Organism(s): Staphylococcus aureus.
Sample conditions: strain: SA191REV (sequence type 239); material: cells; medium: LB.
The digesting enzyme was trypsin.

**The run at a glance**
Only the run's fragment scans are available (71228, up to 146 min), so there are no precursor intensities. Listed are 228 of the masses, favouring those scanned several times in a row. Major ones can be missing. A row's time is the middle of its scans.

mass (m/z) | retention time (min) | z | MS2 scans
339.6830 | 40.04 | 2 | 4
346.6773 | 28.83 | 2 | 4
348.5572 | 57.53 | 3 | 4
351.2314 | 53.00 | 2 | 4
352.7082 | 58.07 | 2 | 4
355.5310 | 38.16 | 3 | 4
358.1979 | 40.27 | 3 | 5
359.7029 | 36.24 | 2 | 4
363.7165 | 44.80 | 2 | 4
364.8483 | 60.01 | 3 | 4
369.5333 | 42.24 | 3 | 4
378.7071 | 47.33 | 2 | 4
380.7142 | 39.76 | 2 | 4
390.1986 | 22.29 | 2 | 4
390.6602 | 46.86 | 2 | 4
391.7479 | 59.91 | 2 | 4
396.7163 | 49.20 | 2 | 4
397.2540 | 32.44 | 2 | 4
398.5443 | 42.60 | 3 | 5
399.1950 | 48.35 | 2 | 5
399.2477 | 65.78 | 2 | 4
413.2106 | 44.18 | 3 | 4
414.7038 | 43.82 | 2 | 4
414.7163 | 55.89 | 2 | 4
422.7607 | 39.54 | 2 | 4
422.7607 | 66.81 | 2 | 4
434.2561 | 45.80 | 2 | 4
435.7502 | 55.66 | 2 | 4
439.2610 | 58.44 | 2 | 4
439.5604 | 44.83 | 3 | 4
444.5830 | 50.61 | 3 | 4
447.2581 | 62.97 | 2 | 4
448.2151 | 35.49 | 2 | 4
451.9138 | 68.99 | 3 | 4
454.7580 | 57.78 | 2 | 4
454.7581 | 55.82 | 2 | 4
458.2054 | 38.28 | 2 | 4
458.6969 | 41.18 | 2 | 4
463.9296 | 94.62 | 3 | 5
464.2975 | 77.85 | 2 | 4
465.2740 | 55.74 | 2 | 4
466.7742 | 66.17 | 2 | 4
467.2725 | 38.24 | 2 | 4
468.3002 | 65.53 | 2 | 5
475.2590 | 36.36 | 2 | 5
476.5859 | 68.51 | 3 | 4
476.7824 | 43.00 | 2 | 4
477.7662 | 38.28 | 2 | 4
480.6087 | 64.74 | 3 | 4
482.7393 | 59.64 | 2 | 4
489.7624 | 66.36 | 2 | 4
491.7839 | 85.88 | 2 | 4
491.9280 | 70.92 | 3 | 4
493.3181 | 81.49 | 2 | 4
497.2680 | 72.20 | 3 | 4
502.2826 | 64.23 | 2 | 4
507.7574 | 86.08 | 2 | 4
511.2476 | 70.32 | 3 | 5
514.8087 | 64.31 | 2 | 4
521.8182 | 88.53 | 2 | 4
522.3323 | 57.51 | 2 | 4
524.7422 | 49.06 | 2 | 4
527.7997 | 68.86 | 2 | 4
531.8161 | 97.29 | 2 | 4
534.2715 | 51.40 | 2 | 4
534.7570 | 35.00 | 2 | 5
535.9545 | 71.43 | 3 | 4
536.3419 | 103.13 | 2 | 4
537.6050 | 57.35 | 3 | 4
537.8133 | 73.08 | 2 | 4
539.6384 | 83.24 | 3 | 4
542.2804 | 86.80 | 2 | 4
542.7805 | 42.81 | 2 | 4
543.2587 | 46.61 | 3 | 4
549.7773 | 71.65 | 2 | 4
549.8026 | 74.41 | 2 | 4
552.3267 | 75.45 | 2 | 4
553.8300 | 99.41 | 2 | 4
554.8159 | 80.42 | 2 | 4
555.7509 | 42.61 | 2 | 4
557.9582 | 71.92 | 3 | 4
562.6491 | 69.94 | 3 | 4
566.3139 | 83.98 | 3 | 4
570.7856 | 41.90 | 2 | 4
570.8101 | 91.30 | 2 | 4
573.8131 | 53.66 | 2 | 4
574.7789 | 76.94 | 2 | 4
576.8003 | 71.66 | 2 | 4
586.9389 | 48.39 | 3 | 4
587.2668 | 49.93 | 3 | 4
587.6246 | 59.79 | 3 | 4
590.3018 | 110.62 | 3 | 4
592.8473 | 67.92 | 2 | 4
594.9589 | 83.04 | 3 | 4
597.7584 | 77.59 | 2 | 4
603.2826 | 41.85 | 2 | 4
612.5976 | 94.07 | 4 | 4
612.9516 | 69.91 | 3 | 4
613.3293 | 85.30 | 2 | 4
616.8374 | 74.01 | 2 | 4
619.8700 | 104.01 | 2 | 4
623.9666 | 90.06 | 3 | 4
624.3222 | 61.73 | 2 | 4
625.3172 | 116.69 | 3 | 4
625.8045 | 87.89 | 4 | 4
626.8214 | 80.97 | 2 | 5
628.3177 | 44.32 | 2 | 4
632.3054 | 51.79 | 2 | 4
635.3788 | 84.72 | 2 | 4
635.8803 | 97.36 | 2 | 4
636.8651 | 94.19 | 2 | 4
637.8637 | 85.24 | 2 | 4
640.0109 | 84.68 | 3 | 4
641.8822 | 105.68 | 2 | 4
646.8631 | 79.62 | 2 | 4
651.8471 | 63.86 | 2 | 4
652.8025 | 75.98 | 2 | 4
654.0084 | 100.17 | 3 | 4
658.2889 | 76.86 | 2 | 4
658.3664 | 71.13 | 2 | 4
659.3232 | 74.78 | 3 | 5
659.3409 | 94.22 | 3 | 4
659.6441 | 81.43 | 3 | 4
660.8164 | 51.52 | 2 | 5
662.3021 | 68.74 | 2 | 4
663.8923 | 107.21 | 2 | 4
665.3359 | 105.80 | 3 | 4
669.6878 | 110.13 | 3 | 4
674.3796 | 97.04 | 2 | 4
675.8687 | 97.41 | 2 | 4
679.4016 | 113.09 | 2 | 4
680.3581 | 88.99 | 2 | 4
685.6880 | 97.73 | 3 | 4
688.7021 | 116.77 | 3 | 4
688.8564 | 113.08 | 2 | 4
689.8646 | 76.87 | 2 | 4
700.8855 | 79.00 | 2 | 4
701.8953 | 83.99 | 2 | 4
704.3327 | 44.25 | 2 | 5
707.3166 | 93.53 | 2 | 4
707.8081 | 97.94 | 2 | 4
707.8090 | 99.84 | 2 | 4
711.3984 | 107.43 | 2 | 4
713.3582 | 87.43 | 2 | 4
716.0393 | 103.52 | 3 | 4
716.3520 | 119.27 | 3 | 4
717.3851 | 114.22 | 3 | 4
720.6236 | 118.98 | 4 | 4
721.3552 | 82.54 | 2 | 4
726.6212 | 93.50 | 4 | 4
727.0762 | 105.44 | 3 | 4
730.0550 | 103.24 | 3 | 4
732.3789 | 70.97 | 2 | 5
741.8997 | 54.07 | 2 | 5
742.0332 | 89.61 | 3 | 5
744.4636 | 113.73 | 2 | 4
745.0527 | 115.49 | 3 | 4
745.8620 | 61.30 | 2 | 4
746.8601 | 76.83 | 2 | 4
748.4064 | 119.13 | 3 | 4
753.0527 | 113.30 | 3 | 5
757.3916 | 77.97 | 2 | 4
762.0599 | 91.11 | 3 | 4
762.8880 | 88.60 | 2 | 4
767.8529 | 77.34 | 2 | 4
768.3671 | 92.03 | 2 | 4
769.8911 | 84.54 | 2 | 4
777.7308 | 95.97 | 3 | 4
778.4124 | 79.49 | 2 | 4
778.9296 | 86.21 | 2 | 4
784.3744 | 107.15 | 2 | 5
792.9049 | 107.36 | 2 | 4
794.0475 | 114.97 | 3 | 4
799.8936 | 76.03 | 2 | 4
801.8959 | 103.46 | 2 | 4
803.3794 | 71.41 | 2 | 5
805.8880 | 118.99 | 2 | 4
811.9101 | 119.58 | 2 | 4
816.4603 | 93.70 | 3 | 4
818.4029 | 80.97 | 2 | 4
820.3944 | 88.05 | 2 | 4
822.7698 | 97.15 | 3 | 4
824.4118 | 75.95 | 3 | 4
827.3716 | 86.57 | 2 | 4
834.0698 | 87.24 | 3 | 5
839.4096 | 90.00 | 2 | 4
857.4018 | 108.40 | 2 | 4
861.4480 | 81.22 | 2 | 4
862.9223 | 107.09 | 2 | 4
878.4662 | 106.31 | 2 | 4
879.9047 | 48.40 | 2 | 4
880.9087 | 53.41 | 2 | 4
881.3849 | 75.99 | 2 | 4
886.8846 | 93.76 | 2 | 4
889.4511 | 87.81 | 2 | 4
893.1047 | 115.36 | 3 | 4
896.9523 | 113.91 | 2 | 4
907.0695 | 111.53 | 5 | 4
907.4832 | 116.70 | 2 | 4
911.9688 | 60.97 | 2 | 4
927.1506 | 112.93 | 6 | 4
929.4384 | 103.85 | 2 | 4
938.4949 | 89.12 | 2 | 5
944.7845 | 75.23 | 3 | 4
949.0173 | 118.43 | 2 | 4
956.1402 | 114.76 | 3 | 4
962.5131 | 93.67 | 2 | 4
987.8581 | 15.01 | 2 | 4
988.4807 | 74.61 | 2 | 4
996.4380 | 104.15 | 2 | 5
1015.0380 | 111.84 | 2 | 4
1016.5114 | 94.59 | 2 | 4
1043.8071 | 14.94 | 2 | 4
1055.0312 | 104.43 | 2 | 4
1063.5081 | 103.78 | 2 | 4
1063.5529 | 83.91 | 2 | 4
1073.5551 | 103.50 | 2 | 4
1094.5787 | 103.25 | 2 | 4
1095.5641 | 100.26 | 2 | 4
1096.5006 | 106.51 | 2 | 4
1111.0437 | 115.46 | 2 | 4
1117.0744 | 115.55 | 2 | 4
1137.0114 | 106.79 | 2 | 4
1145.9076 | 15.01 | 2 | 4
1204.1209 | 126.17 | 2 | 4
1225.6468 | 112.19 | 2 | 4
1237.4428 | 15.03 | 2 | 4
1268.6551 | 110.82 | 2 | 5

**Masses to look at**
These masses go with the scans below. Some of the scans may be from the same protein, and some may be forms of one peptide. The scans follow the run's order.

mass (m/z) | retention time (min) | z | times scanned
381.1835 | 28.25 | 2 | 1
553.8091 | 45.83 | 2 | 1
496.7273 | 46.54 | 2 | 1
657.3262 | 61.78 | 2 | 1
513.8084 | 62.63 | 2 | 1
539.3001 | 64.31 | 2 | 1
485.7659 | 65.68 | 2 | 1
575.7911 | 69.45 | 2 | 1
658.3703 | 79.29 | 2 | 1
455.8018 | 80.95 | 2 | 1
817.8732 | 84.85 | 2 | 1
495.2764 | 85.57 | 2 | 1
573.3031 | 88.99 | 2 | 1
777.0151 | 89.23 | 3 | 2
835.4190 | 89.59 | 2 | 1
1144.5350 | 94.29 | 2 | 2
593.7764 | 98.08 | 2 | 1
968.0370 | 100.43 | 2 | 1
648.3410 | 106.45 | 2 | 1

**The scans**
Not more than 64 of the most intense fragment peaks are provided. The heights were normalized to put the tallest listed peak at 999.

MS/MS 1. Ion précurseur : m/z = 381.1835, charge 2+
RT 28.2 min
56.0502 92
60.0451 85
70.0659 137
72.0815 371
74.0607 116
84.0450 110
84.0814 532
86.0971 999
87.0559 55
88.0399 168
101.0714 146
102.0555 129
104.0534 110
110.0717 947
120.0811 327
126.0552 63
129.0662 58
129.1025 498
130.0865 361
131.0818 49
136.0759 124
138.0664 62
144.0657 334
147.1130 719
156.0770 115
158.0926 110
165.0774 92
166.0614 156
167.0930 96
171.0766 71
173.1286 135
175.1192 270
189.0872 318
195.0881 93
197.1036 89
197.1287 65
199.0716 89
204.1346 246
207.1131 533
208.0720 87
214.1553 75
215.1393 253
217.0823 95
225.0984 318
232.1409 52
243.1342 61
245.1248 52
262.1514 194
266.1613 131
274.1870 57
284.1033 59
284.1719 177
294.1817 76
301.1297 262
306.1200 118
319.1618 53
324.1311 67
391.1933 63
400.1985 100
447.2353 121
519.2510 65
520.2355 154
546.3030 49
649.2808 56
Candidate sequences: {"SHFADGK": 0.95}
Marked peaks:
a(1) 60.0451
imm(K-NH3) 84.0814
imm(D) 88.0399
imm(H) 110.0717
imm(F) 120.0811
y(1)-H2O 129.1025
y(1)-NH3 130.0865
y(1) 147.1130
a(2) 197.1036
y(2) 204.1346
b(2) 225.0984
y(3) 319.1618
y(5)-H2O 519.2510
y(5)-NH3 520.2355

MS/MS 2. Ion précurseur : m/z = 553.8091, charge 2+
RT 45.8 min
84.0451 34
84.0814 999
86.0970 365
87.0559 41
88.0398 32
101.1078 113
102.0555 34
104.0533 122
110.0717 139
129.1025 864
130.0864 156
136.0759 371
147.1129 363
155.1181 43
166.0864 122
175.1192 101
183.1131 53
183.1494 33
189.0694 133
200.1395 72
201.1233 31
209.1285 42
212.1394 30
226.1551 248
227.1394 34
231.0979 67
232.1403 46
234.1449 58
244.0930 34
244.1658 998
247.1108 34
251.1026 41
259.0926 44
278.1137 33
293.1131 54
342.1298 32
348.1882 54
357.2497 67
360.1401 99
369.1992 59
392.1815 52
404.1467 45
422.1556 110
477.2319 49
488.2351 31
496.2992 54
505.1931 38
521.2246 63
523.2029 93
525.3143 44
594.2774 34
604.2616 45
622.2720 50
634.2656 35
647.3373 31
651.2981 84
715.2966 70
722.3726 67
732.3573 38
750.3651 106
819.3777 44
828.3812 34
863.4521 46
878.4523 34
Candidate sequences: {"KTEEYVIPK": 0.99}
Marked peaks:
imm(E-H2O) 84.0451
imm(K-NH3) 84.0814
imm(L/I) 86.0970
a(1) 101.1078
imm(E) 102.0555
y(1)-H2O 129.1025
y(1)-NH3 130.0864
imm(Y) 136.0759
y(1) 147.1129
b(2)-H2O 212.1394
y(2)-H2O 226.1551
y(2)-NH3 227.1394
y(2) 244.1658
int TEE-H2O 342.1298
y(3) 357.2497
int TEE 360.1401
int EYV 392.1815
int EEY-H2O 404.1467
int EEY 422.1556
b(4) 488.2351
int EEYV 521.2246
int TEEY 523.2029
b(5)-NH3 634.2656
b(5) 651.2981
a(6) 722.3726
b(6)-H2O 732.3573
b(6) 750.3651
b(7) 863.4521

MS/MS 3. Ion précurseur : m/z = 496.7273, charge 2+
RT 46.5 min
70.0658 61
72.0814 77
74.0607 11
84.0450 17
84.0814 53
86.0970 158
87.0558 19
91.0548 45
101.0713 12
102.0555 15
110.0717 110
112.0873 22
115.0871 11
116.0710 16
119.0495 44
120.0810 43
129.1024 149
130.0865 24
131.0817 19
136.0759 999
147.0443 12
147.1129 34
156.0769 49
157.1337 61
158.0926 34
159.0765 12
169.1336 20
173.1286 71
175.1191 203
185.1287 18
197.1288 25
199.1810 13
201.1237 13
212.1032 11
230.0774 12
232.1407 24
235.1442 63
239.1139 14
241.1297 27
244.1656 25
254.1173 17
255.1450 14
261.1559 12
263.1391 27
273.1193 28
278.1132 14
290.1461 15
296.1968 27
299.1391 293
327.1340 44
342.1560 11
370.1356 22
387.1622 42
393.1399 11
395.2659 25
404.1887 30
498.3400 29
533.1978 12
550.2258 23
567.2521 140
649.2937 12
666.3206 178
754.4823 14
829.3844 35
Candidate sequences: {"YYVYNDR": 0.99}
Marked peaks:
imm(V) 72.0814
imm(N) 87.0558
imm(R-NH3) 112.0873
imm(Y) 136.0759
y(1)-NH3 158.0926
y(1) 175.1191
int ND 230.0774
int YV-CO 235.1442
int YV 263.1391
y(2)-NH3 273.1193
int YN 278.1132
y(2) 290.1461
a(2) 299.1391
b(2) 327.1340
y(3)-NH3 387.1622
int YND 393.1399
y(3) 404.1887
y(4)-NH3 550.2258
y(4) 567.2521
y(5)-NH3 649.2937
y(5) 666.3206
y(6) 829.3844

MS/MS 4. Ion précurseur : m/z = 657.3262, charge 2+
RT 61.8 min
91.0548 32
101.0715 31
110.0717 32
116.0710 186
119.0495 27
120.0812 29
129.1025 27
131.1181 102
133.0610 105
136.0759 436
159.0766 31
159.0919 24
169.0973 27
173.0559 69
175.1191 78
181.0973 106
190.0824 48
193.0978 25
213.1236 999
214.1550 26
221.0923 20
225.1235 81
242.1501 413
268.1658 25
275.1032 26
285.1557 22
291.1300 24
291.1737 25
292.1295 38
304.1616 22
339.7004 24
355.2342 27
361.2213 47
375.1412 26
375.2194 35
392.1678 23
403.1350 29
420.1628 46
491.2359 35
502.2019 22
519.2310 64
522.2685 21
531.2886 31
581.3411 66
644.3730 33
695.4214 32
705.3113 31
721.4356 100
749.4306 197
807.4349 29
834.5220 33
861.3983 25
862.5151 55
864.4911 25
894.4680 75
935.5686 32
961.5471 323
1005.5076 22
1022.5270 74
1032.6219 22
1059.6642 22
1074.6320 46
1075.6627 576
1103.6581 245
Candidate sequences: {"YQQSYLNIER": 0.99}
Marked peaks:
imm(Q) 101.0715
imm(Y) 136.0759
y(1) 175.1191
b(2)-NH3 275.1032
b(2) 292.1295
y(2) 304.1616
y(4) 531.2886
y(5) 644.3730
y(6) 807.4349
y(7) 894.4680
y(8)-NH3 1005.5076
y(8) 1022.5270

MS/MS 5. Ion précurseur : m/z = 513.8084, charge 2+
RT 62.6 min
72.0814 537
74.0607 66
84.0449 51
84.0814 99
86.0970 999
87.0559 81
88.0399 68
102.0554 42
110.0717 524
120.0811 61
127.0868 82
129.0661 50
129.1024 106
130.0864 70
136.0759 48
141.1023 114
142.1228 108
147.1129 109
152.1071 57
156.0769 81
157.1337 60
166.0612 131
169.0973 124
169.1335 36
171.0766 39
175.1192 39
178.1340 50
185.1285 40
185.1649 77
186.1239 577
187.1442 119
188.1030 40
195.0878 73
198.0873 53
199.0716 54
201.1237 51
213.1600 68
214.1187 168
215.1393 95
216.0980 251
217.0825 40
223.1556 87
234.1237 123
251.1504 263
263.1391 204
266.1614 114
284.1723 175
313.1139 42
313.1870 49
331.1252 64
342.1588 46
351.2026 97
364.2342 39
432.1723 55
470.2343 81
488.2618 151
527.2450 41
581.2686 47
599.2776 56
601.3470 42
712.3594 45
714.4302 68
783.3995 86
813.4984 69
Candidate sequences: {"NVVLIHGFK": 0.99}
Marked peaks:
imm(V) 72.0814
imm(K-NH3) 84.0814
imm(L/I) 86.0970
a(1) 87.0559
imm(H) 110.0717
imm(F) 120.0811
y(1)-H2O 129.1024
y(1)-NH3 130.0864
y(1) 147.1129
int VL-CO 185.1649
a(2) 186.1239
int HG 195.0878
int VL 213.1600
b(2) 214.1187
int IH-CO 223.1556
int IH 251.1504
b(3) 313.1870
int HGF 342.1588
y(3) 351.2026
int LIH 364.2342
y(4) 488.2618
y(5) 601.3470
y(6) 714.4302
y(7) 813.4984
Probably mixed in: LTNTDIVALEGEHK, 3+, precursor 513.94. Ions: b(2) 215.1393, y(2) 284.1723, y(4) 470.2343, y(5) 599.2776, y(6) 712.3594, y(7) 783.3995

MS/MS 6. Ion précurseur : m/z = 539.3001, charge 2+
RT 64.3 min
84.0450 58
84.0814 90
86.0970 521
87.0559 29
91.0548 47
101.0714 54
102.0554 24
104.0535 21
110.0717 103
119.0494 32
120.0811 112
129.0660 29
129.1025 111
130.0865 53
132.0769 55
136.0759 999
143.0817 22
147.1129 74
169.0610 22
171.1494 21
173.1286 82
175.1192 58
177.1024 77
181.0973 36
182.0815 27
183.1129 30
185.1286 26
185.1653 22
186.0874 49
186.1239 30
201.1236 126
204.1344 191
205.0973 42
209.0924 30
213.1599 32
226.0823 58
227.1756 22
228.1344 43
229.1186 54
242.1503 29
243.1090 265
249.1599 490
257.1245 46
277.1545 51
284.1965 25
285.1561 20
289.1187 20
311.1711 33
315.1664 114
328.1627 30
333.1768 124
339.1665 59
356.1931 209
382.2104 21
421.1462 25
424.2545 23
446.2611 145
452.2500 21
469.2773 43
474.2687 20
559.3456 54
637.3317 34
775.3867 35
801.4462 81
Candidate sequences: {"YINQILEGK": 0.99}
Marked peaks:
imm(E-H2O) 84.0450
imm(K-NH3) 84.0814
imm(L/I) 86.0970
imm(N) 87.0559
imm(Q) 101.0714
imm(E) 102.0554
y(1)-H2O 129.1025
y(1)-NH3 130.0865
imm(Y) 136.0759
y(1) 147.1129
y(2)-H2O 186.1239
y(2) 204.1344
int IL 227.1756
int IN 228.1344
int QI 242.1503
int NQ 243.1090
a(2) 249.1599
b(2) 277.1545
y(3)-H2O 315.1664
y(3) 333.1768
int INQ 356.1931
y(4) 446.2611
int INQI 469.2773
y(5) 559.3456
y(7) 801.4462

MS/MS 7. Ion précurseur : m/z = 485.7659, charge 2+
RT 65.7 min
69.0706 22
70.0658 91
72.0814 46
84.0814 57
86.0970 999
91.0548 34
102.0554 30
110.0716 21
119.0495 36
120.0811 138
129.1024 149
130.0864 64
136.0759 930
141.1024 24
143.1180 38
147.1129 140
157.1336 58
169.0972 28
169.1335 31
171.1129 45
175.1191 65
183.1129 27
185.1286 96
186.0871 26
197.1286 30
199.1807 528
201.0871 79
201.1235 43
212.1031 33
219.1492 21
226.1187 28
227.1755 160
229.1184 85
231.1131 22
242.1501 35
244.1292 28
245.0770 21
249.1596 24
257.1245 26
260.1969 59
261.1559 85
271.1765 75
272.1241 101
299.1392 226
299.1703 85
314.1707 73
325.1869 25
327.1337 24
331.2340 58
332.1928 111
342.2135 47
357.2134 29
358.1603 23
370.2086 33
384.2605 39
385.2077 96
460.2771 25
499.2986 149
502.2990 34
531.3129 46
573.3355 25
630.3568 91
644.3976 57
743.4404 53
Candidate sequences: {"YYLAEAIK": 0.50, "YYIAEAIK": 0.50}
Marked peaks (first sequence):
imm(K-NH3) 84.0814
imm(L/I) 86.0970
imm(E) 102.0554
y(1)-H2O 129.1024
y(1)-NH3 130.0864
imm(Y) 136.0759
y(1) 147.1129
int LA-CO 157.1336
int LA 185.1286
int AE 201.0871
y(2) 260.1969
int AEA 272.1241
a(2) 299.1392
int LAE 314.1707
b(2) 327.1337
y(3) 331.2340
int LAEA 385.2077
y(4) 460.2771
y(5) 531.3129
y(6) 644.3976

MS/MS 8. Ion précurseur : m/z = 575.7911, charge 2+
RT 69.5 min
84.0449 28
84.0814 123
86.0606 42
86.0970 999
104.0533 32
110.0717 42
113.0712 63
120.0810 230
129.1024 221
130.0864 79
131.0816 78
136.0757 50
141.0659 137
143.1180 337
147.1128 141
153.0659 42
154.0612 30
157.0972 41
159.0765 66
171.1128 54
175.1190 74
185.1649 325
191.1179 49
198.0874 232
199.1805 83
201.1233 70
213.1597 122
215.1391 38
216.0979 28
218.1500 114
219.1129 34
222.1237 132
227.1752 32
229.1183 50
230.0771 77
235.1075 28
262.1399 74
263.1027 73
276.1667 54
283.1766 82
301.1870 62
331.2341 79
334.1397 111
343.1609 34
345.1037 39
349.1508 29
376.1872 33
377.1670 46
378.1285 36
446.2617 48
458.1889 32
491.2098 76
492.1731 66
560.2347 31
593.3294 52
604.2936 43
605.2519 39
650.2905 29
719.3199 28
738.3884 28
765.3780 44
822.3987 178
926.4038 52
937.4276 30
Candidate sequences: {"GTGIGGDFDLAK": 0.99}
Marked peaks:
imm(K-NH3) 84.0814
imm(L/I) 86.0970
imm(F) 120.0810
y(1)-H2O 129.1024
y(1)-NH3 130.0864
a(2) 131.0816
b(2)-H2O 141.0659
int GI-CO 143.1180
y(1) 147.1128
b(2) 159.0765
int GI 171.1128
b(3)-H2O 198.0874
y(2)-NH3 201.1233
b(3) 216.0979
y(2) 218.1500
int DL 229.1183
int GGD 230.0771
int DF-CO 235.1075
int DF 263.1027
y(3) 331.2341
int IGGD 343.1609
int FDL 376.1872
int DFD 378.1285
y(4) 446.2617
y(5) 593.3294
y(7) 765.3780
y(8) 822.3987

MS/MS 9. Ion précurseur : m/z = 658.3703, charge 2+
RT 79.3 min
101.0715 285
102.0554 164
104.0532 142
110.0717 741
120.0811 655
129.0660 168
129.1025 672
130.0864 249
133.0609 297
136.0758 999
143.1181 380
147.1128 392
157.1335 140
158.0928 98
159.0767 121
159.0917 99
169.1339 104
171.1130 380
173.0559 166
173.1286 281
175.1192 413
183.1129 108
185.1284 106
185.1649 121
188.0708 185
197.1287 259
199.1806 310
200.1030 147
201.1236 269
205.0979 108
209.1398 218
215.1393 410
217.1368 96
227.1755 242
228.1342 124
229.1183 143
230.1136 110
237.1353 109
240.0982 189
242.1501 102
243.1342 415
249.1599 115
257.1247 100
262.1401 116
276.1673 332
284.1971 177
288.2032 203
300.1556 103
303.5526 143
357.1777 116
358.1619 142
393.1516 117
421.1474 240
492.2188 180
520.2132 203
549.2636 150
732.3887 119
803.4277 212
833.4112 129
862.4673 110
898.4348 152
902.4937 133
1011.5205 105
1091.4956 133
Candidate sequences: {"GLLEVATQQIDK as its M+1 isotope": 0.99}
Marked peaks:
imm(Q) 101.0715
imm(E) 102.0554
y(1)-H2O 129.1025
y(1)-NH3 130.0864
a(2) 143.1181
y(1) 147.1128
b(2) 171.1130
y(2) 262.1401
b(3) 284.1971
y(6) 732.3887
y(7) 803.4277
y(8) 902.4937

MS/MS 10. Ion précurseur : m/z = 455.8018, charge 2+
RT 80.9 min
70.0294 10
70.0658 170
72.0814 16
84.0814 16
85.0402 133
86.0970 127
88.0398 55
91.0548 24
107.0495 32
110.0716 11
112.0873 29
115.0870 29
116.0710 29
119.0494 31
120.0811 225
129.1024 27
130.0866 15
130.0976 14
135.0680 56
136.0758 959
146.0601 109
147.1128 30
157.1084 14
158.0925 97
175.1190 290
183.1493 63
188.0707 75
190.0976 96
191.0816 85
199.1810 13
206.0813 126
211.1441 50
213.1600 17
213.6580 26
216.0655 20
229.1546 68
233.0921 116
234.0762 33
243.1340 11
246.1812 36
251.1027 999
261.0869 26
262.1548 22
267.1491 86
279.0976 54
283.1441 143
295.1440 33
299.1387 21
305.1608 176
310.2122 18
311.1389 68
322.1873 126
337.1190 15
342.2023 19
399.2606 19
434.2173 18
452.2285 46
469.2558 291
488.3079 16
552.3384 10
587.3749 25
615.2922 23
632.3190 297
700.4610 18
Candidate sequences: {"IPLVLEVK": 0.90}
Marked peaks:
imm(P) 70.0658
imm(V) 72.0814
imm(K-NH3) 84.0814
imm(L/I) 86.0970
y(1)-H2O 129.1024
y(1)-NH3 130.0866
y(1) 147.1128
a(2) 183.1493
b(2) 211.1441
y(2)-NH3 229.1546
y(2) 246.1812
y(7)^2 399.2606
y(4) 488.3079
y(5) 587.3749
y(6) 700.4610

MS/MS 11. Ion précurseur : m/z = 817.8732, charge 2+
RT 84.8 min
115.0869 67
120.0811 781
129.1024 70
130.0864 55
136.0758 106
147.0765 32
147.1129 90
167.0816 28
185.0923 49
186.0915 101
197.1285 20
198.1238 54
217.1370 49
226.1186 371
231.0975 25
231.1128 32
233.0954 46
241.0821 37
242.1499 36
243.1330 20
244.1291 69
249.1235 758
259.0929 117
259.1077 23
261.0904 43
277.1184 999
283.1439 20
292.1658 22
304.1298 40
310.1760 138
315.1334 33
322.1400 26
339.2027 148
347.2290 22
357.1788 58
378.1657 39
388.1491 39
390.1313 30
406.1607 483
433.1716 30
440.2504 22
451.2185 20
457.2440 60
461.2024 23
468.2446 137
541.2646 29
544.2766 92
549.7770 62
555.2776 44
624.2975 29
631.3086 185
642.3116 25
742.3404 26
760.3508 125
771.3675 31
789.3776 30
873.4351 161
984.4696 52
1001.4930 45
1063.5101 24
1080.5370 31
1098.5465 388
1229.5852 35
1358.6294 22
Candidate sequences: {"FEEMPQLESSFYK": 0.99}
Marked peaks:
imm(F) 120.0811
y(1)-H2O 129.1024
y(1)-NH3 130.0864
imm(Y) 136.0758
y(1) 147.1129
int PQ-CO 198.1238
int PQ 226.1186
int EE-CO 231.0975
int EM-CO 233.0954
int EE-H2O 241.0821
int QL 242.1499
int LE 243.1330
a(2) 249.1235
int EE 259.0929
b(2)-H2O 259.1077
int EM 261.0904
b(2) 277.1184
y(2)-H2O 292.1658
int SSF-H2O 304.1298
y(2) 310.1760
int SSF 322.1400
int PQL 339.2027
a(3) 378.1657
b(3)-H2O 388.1491
int EEM 390.1313
b(3) 406.1607
y(3) 457.2440
int PQLE 468.2446
y(9)-NH3^2 541.2646
y(4) 544.2766
y(9)^2 549.7770
int PQLES 555.2776
y(5) 631.3086
int PQLESS 642.3116
y(6)-H2O 742.3404
y(6) 760.3508
y(7) 873.4351
y(8)-NH3 984.4696
y(8) 1001.4930
y(9)-H2O 1080.5370
y(9) 1098.5465
y(10) 1229.5852
y(11) 1358.6294

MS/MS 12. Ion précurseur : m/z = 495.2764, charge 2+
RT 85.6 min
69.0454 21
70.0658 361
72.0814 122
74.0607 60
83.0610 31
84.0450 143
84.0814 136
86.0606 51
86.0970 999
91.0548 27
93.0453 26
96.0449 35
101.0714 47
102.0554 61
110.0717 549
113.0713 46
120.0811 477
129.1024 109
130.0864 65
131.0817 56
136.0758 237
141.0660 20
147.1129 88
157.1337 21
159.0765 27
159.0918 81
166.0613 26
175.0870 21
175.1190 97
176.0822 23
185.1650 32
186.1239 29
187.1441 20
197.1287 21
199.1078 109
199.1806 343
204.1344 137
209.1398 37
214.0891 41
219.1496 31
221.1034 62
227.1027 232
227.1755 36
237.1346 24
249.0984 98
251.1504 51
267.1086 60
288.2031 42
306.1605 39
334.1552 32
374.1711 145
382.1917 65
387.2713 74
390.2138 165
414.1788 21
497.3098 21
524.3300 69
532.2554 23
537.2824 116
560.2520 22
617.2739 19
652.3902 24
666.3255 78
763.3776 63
Candidate sequences: {"LLPEFWGK": 0.99}
Marked peaks:
imm(P) 70.0658
imm(E-H2O) 84.0450
imm(K-NH3) 84.0814
imm(L/I) 86.0970
imm(E) 102.0554
imm(F) 120.0811
y(1)-H2O 129.1024
y(1)-NH3 130.0864
y(1) 147.1129
imm(W) 159.0918
y(2)-H2O 186.1239
int PE-CO 199.1078
a(2) 199.1806
y(2) 204.1344
int PE 227.1027
b(2) 227.1755
int FW-CO 306.1605
int FW 334.1552
int PEF 374.1711
y(6)^2 382.1917
y(3) 390.2138
y(4) 537.2824
int PEFW 560.2520
int PEFWG 617.2739
y(5) 666.3255
y(6) 763.3776

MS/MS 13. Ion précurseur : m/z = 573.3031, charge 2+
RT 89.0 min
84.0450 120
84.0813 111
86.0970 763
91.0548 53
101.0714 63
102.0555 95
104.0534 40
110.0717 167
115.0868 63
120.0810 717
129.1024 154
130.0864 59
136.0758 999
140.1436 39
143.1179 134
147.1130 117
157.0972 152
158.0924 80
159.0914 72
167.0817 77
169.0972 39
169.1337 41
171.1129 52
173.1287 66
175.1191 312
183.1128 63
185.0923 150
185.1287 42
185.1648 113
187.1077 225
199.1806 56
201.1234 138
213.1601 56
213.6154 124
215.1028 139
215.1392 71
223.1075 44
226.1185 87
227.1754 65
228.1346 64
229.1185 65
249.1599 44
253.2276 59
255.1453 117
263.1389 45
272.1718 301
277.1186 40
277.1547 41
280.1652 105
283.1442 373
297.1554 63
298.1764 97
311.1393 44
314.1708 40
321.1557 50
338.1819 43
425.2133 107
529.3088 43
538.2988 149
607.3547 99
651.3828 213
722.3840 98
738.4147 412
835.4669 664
Candidate sequences: {"YFPSLLSYR": 0.99}
Marked peaks:
imm(L/I) 86.0970
imm(F) 120.0810
imm(Y) 136.0758
int PS-CO 157.0972
y(1)-NH3 158.0924
int PS-H2O 167.0817
int SL-CO 173.1287
y(1) 175.1191
int SL-H2O 183.1128
int PS 185.0923
int LL-CO 199.1806
int SL 201.1234
int LL 227.1754
int PSL-H2O 280.1652
a(2) 283.1442
int PSL 298.1764
b(2) 311.1393
y(2)-NH3 321.1557
y(2) 338.1819
y(3) 425.2133
y(4) 538.2988
y(5) 651.3828
y(6) 738.4147
y(7) 835.4669

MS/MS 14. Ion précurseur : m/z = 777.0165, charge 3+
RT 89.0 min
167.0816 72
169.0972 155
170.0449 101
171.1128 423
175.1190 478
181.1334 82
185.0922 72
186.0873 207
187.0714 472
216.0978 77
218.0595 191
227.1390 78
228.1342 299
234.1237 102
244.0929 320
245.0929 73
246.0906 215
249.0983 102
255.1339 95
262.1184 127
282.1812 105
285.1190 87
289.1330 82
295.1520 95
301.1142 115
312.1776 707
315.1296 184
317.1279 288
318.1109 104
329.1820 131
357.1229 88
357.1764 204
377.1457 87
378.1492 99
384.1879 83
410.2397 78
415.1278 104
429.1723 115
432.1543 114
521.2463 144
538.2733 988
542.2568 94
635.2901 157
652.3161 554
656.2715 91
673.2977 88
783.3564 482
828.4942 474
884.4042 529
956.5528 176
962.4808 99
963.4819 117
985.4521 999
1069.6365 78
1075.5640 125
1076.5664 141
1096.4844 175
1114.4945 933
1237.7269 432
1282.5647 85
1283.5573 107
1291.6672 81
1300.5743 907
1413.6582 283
Candidate sequences: {"GLGEMNADQLWETTMNPEHR": 0.99}
Marked peaks:
b(2) 171.1128
y(1) 175.1190
int NA 186.0873
int GE 187.0714
int DQ-CO 216.0978
b(3) 228.1342
int DQ 244.0929
int MN 246.0906
y(2)-NH3 295.1520
int NAD 301.1142
y(2) 312.1776
int ADQ 315.1296
int GEM 318.1109
a(4) 329.1820
b(4) 357.1764
int NADQ 429.1723
int GEMN 432.1543
y(4)-NH3 521.2463
y(4) 538.2733
y(5)-NH3 635.2901
y(5) 652.3161
b(7)-NH3 656.2715
b(7) 673.2977
y(6) 783.3564
y(7) 884.4042
y(8) 985.4521
y(9)-H2O 1096.4844
y(9) 1114.4945
y(10)-H2O 1282.5647
y(10)-NH3 1283.5573
y(10) 1300.5743
y(11) 1413.6582
Probably mixed in: C(cam)GVPAIQPVLSGLSR, 2+, precursor 777.43. Ions: b(2) 218.0595, b(3) 317.1279, y(8) 828.4942, y(9) 956.5528, y(10) 1069.6365, y(12) 1237.7269

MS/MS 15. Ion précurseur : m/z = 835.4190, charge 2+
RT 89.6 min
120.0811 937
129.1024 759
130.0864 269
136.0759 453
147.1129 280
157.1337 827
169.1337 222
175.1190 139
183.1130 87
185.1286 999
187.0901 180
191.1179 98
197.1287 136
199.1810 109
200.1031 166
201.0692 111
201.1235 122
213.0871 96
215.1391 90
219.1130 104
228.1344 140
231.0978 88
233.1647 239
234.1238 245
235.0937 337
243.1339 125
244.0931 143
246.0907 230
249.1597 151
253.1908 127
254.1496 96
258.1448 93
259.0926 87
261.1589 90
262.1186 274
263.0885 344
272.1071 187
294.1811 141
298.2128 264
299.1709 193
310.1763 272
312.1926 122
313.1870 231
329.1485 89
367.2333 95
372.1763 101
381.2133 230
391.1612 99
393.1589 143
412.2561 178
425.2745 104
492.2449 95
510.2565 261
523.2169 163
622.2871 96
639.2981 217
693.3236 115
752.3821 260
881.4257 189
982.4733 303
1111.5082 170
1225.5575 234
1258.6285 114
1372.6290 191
Candidate sequences: {"ALIFNETELEEAYK": 0.99}
Marked peaks:
imm(F) 120.0811
y(1)-H2O 129.1024
y(1)-NH3 130.0864
imm(Y) 136.0759
y(1) 147.1129
a(2) 157.1337
b(2) 185.1286
int ET-H2O 213.0871
int EL-CO 215.1391
int ET 231.0978
int IF-CO 233.1647
int FN-CO 234.1238
int EL 243.1339
int NE 244.0931
int EE 259.0926
int IF 261.1589
int FN 262.1186
b(3) 298.2128
y(2) 310.1763
int ELE 372.1763
y(3) 381.2133
int FNE 391.1612
y(4)-H2O 492.2449
y(4) 510.2565
y(5) 639.2981
y(6) 752.3821
y(7) 881.4257
y(8) 982.4733
y(9) 1111.5082
y(10) 1225.5575
y(11) 1372.6290

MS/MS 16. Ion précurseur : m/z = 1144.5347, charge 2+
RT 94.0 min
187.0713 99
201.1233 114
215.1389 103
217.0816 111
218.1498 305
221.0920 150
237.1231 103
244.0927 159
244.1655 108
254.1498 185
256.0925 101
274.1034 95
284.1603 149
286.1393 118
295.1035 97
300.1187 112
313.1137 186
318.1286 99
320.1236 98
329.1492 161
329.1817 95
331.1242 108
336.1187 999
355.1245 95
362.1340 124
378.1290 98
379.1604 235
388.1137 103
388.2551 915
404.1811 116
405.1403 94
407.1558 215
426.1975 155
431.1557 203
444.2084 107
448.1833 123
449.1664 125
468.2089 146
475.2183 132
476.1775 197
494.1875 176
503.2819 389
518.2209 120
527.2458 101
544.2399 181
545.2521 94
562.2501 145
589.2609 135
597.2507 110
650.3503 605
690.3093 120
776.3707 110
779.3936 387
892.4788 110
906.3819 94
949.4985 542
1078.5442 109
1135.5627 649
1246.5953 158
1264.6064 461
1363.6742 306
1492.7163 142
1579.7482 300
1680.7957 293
Candidate sequences: no confident match

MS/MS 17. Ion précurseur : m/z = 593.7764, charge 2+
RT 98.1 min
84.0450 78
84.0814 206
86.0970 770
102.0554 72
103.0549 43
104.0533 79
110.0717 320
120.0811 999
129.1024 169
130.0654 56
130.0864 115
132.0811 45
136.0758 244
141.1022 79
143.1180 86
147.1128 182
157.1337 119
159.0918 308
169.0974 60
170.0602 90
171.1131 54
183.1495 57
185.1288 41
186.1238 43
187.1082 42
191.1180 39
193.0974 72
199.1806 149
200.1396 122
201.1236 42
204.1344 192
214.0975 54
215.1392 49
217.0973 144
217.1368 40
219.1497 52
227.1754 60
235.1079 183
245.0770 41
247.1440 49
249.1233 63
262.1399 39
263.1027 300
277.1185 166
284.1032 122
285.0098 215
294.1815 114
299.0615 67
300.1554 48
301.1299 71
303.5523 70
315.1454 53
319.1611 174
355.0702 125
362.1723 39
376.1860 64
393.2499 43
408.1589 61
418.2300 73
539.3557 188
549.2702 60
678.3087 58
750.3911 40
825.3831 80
Candidate sequences: {"FDVFEMVDGK": 0.99}
Marked peaks:
imm(E-H2O) 84.0450
imm(K-NH3) 84.0814
imm(E) 102.0554
imm(M) 104.0533
imm(F) 120.0811
y(1)-H2O 129.1024
y(1)-NH3 130.0864
y(1) 147.1128
y(2)-H2O 186.1238
y(2)-NH3 187.1082
y(2) 204.1344
a(2) 235.1079
b(2) 263.1027
y(3) 319.1611
b(3) 362.1723
int VFE 376.1860
int FEM 408.1589
y(4) 418.2300
y(5) 549.2702
y(6) 678.3087
y(7) 825.3831

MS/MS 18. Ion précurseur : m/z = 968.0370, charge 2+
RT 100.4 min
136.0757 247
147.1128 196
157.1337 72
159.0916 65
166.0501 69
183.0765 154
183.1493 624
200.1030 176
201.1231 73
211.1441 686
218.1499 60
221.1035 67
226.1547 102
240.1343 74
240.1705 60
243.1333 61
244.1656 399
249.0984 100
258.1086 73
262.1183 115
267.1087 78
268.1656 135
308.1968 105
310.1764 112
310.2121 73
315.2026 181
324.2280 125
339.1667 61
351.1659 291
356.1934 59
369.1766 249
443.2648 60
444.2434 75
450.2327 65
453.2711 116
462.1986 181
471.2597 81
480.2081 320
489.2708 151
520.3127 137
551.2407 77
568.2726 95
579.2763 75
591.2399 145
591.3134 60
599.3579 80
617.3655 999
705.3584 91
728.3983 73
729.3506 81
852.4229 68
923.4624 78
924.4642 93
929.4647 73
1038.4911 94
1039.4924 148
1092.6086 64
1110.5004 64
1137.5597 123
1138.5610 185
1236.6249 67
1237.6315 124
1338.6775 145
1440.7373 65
Candidate sequences: {"PLIEAGYVYIAQPPLYK": 0.99}
Marked peaks:
imm(Y) 136.0757
y(1) 147.1128
a(2) 183.1493
b(2) 211.1441
int EAG 258.1086
int PPL 308.1968
y(2) 310.1764
b(3) 324.2280
b(4) 453.2711
int PPLY 471.2597
y(4) 520.3127
y(5) 617.3655
y(6)-NH3 728.3983
y(9) 1092.6086

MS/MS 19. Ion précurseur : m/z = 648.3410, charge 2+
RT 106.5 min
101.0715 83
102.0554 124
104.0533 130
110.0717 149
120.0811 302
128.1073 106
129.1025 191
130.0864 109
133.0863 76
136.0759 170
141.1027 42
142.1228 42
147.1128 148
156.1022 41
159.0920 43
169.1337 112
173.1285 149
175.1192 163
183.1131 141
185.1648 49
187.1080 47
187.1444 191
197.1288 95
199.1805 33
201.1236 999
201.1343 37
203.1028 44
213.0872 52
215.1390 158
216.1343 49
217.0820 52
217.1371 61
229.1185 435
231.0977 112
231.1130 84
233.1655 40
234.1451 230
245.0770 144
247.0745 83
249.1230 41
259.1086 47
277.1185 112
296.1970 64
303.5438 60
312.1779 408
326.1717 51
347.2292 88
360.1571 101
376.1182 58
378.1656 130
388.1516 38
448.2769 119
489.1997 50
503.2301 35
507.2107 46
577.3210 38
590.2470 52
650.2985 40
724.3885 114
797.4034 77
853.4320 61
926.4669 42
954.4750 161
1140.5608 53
Candidate sequences: {"DLITEFETLSK": 0.99}
Marked peaks:
imm(E) 102.0554
imm(F) 120.0811
y(1)-H2O 129.1025
y(1)-NH3 130.0864
y(1) 147.1128
a(2) 201.1236
y(2)-H2O 216.1343
b(2) 229.1185
y(2) 234.1451
y(3) 347.2292
int TEF-H2O 360.1571
int TEF 378.1656
y(4) 448.2769
int TEFE 507.2107
y(5) 577.3210
y(6) 724.3885
y(7) 853.4320
y(8) 954.4750

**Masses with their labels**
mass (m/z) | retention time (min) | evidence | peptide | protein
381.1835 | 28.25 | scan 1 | SHFADGK | Nuclease SbcCD subunit C (A0A6G4JEM4)
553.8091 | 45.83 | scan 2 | KTEEYVIPK | YdhG-like domain-containing protein (A0A5S9C746)
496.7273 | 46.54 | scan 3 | YYVYNDR | gyrB
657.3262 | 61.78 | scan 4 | YQQSYLNIER | Nuclease SbcCD subunit C (A0A6G4JEM4)
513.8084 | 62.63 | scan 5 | NVVLIHGFK | YdhG-like domain-containing protein (A0A5S9C746)
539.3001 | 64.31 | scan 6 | YINQILEGK | YdhG-like domain-containing protein (A0A5S9C746)
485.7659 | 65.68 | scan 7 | YYLAEAIK (I or L uncertain) | YdhG-like domain-containing protein (A0A5S9C746)
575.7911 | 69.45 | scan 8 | GTGIGGDFDLAK | gyrB
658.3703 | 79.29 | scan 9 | GLLEVATQQIDK as its M+1 isotope | Nuclease SbcCD subunit C (A0A6G4JEM4)
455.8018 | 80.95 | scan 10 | IPLVLEVK | Nuclease SbcCD subunit C (A0A6G4JEM4)
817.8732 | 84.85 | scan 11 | FEEMPQLESSFYK | YdhG-like domain-containing protein (A0A5S9C746)
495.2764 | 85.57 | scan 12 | LLPEFWGK | Acetyltransferase (A0A2C9TMU4)
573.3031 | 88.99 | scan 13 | YFPSLLSYR | Acetyltransferase (A0A2C9TMU4)
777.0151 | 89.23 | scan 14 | GLGEMNADQLWETTMNPEHR | gyrB
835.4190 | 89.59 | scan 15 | ALIFNETELEEAYK | YdhG-like domain-containing protein (A0A5S9C746)
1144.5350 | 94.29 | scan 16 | no label | -
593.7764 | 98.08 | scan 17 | FDVFEMVDGK | Nuclease SbcCD subunit C (A0A6G4JEM4)
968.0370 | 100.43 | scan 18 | PLIEAGYVYIAQPPLYK | gyrB
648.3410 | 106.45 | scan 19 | DLITEFETLSK | Nuclease SbcCD subunit C (A0A6G4JEM4)

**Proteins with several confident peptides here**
- Scans 1, 4, 9, 10, 17 and 19: 6 peptides of Nuclease SbcCD subunit C (G0Y35_02815, A0A6G4JEM4). These scans cover residues 67-73, 110-119, 222-233, 388-397, 642-652 and 989-996 of its 1009 residues.
- Scans 2, 5, 6, 7, 11 and 15: 6 peptides of YdhG-like domain-containing protein (TMSFP482_23180, A0A5S9C746). These scans cover residues 29-42, 54-62, 112-119, 131-139, 145-157 and 186-194 of its 199 residues.
- Scans 3, 8, 14 and 18: 4 peptides of DNA gyrase subunit B (gyrB, P0A0K8). These scans cover residues 486-497, 530-546, 554-560 and 582-601 of its 644 residues.
- Scans 12 and 13: 2 peptides of Acetyltransferase (EQ90_03360, A0A2C9TMU4). These scans cover residues 34-42 and 102-109 of its 180 residues.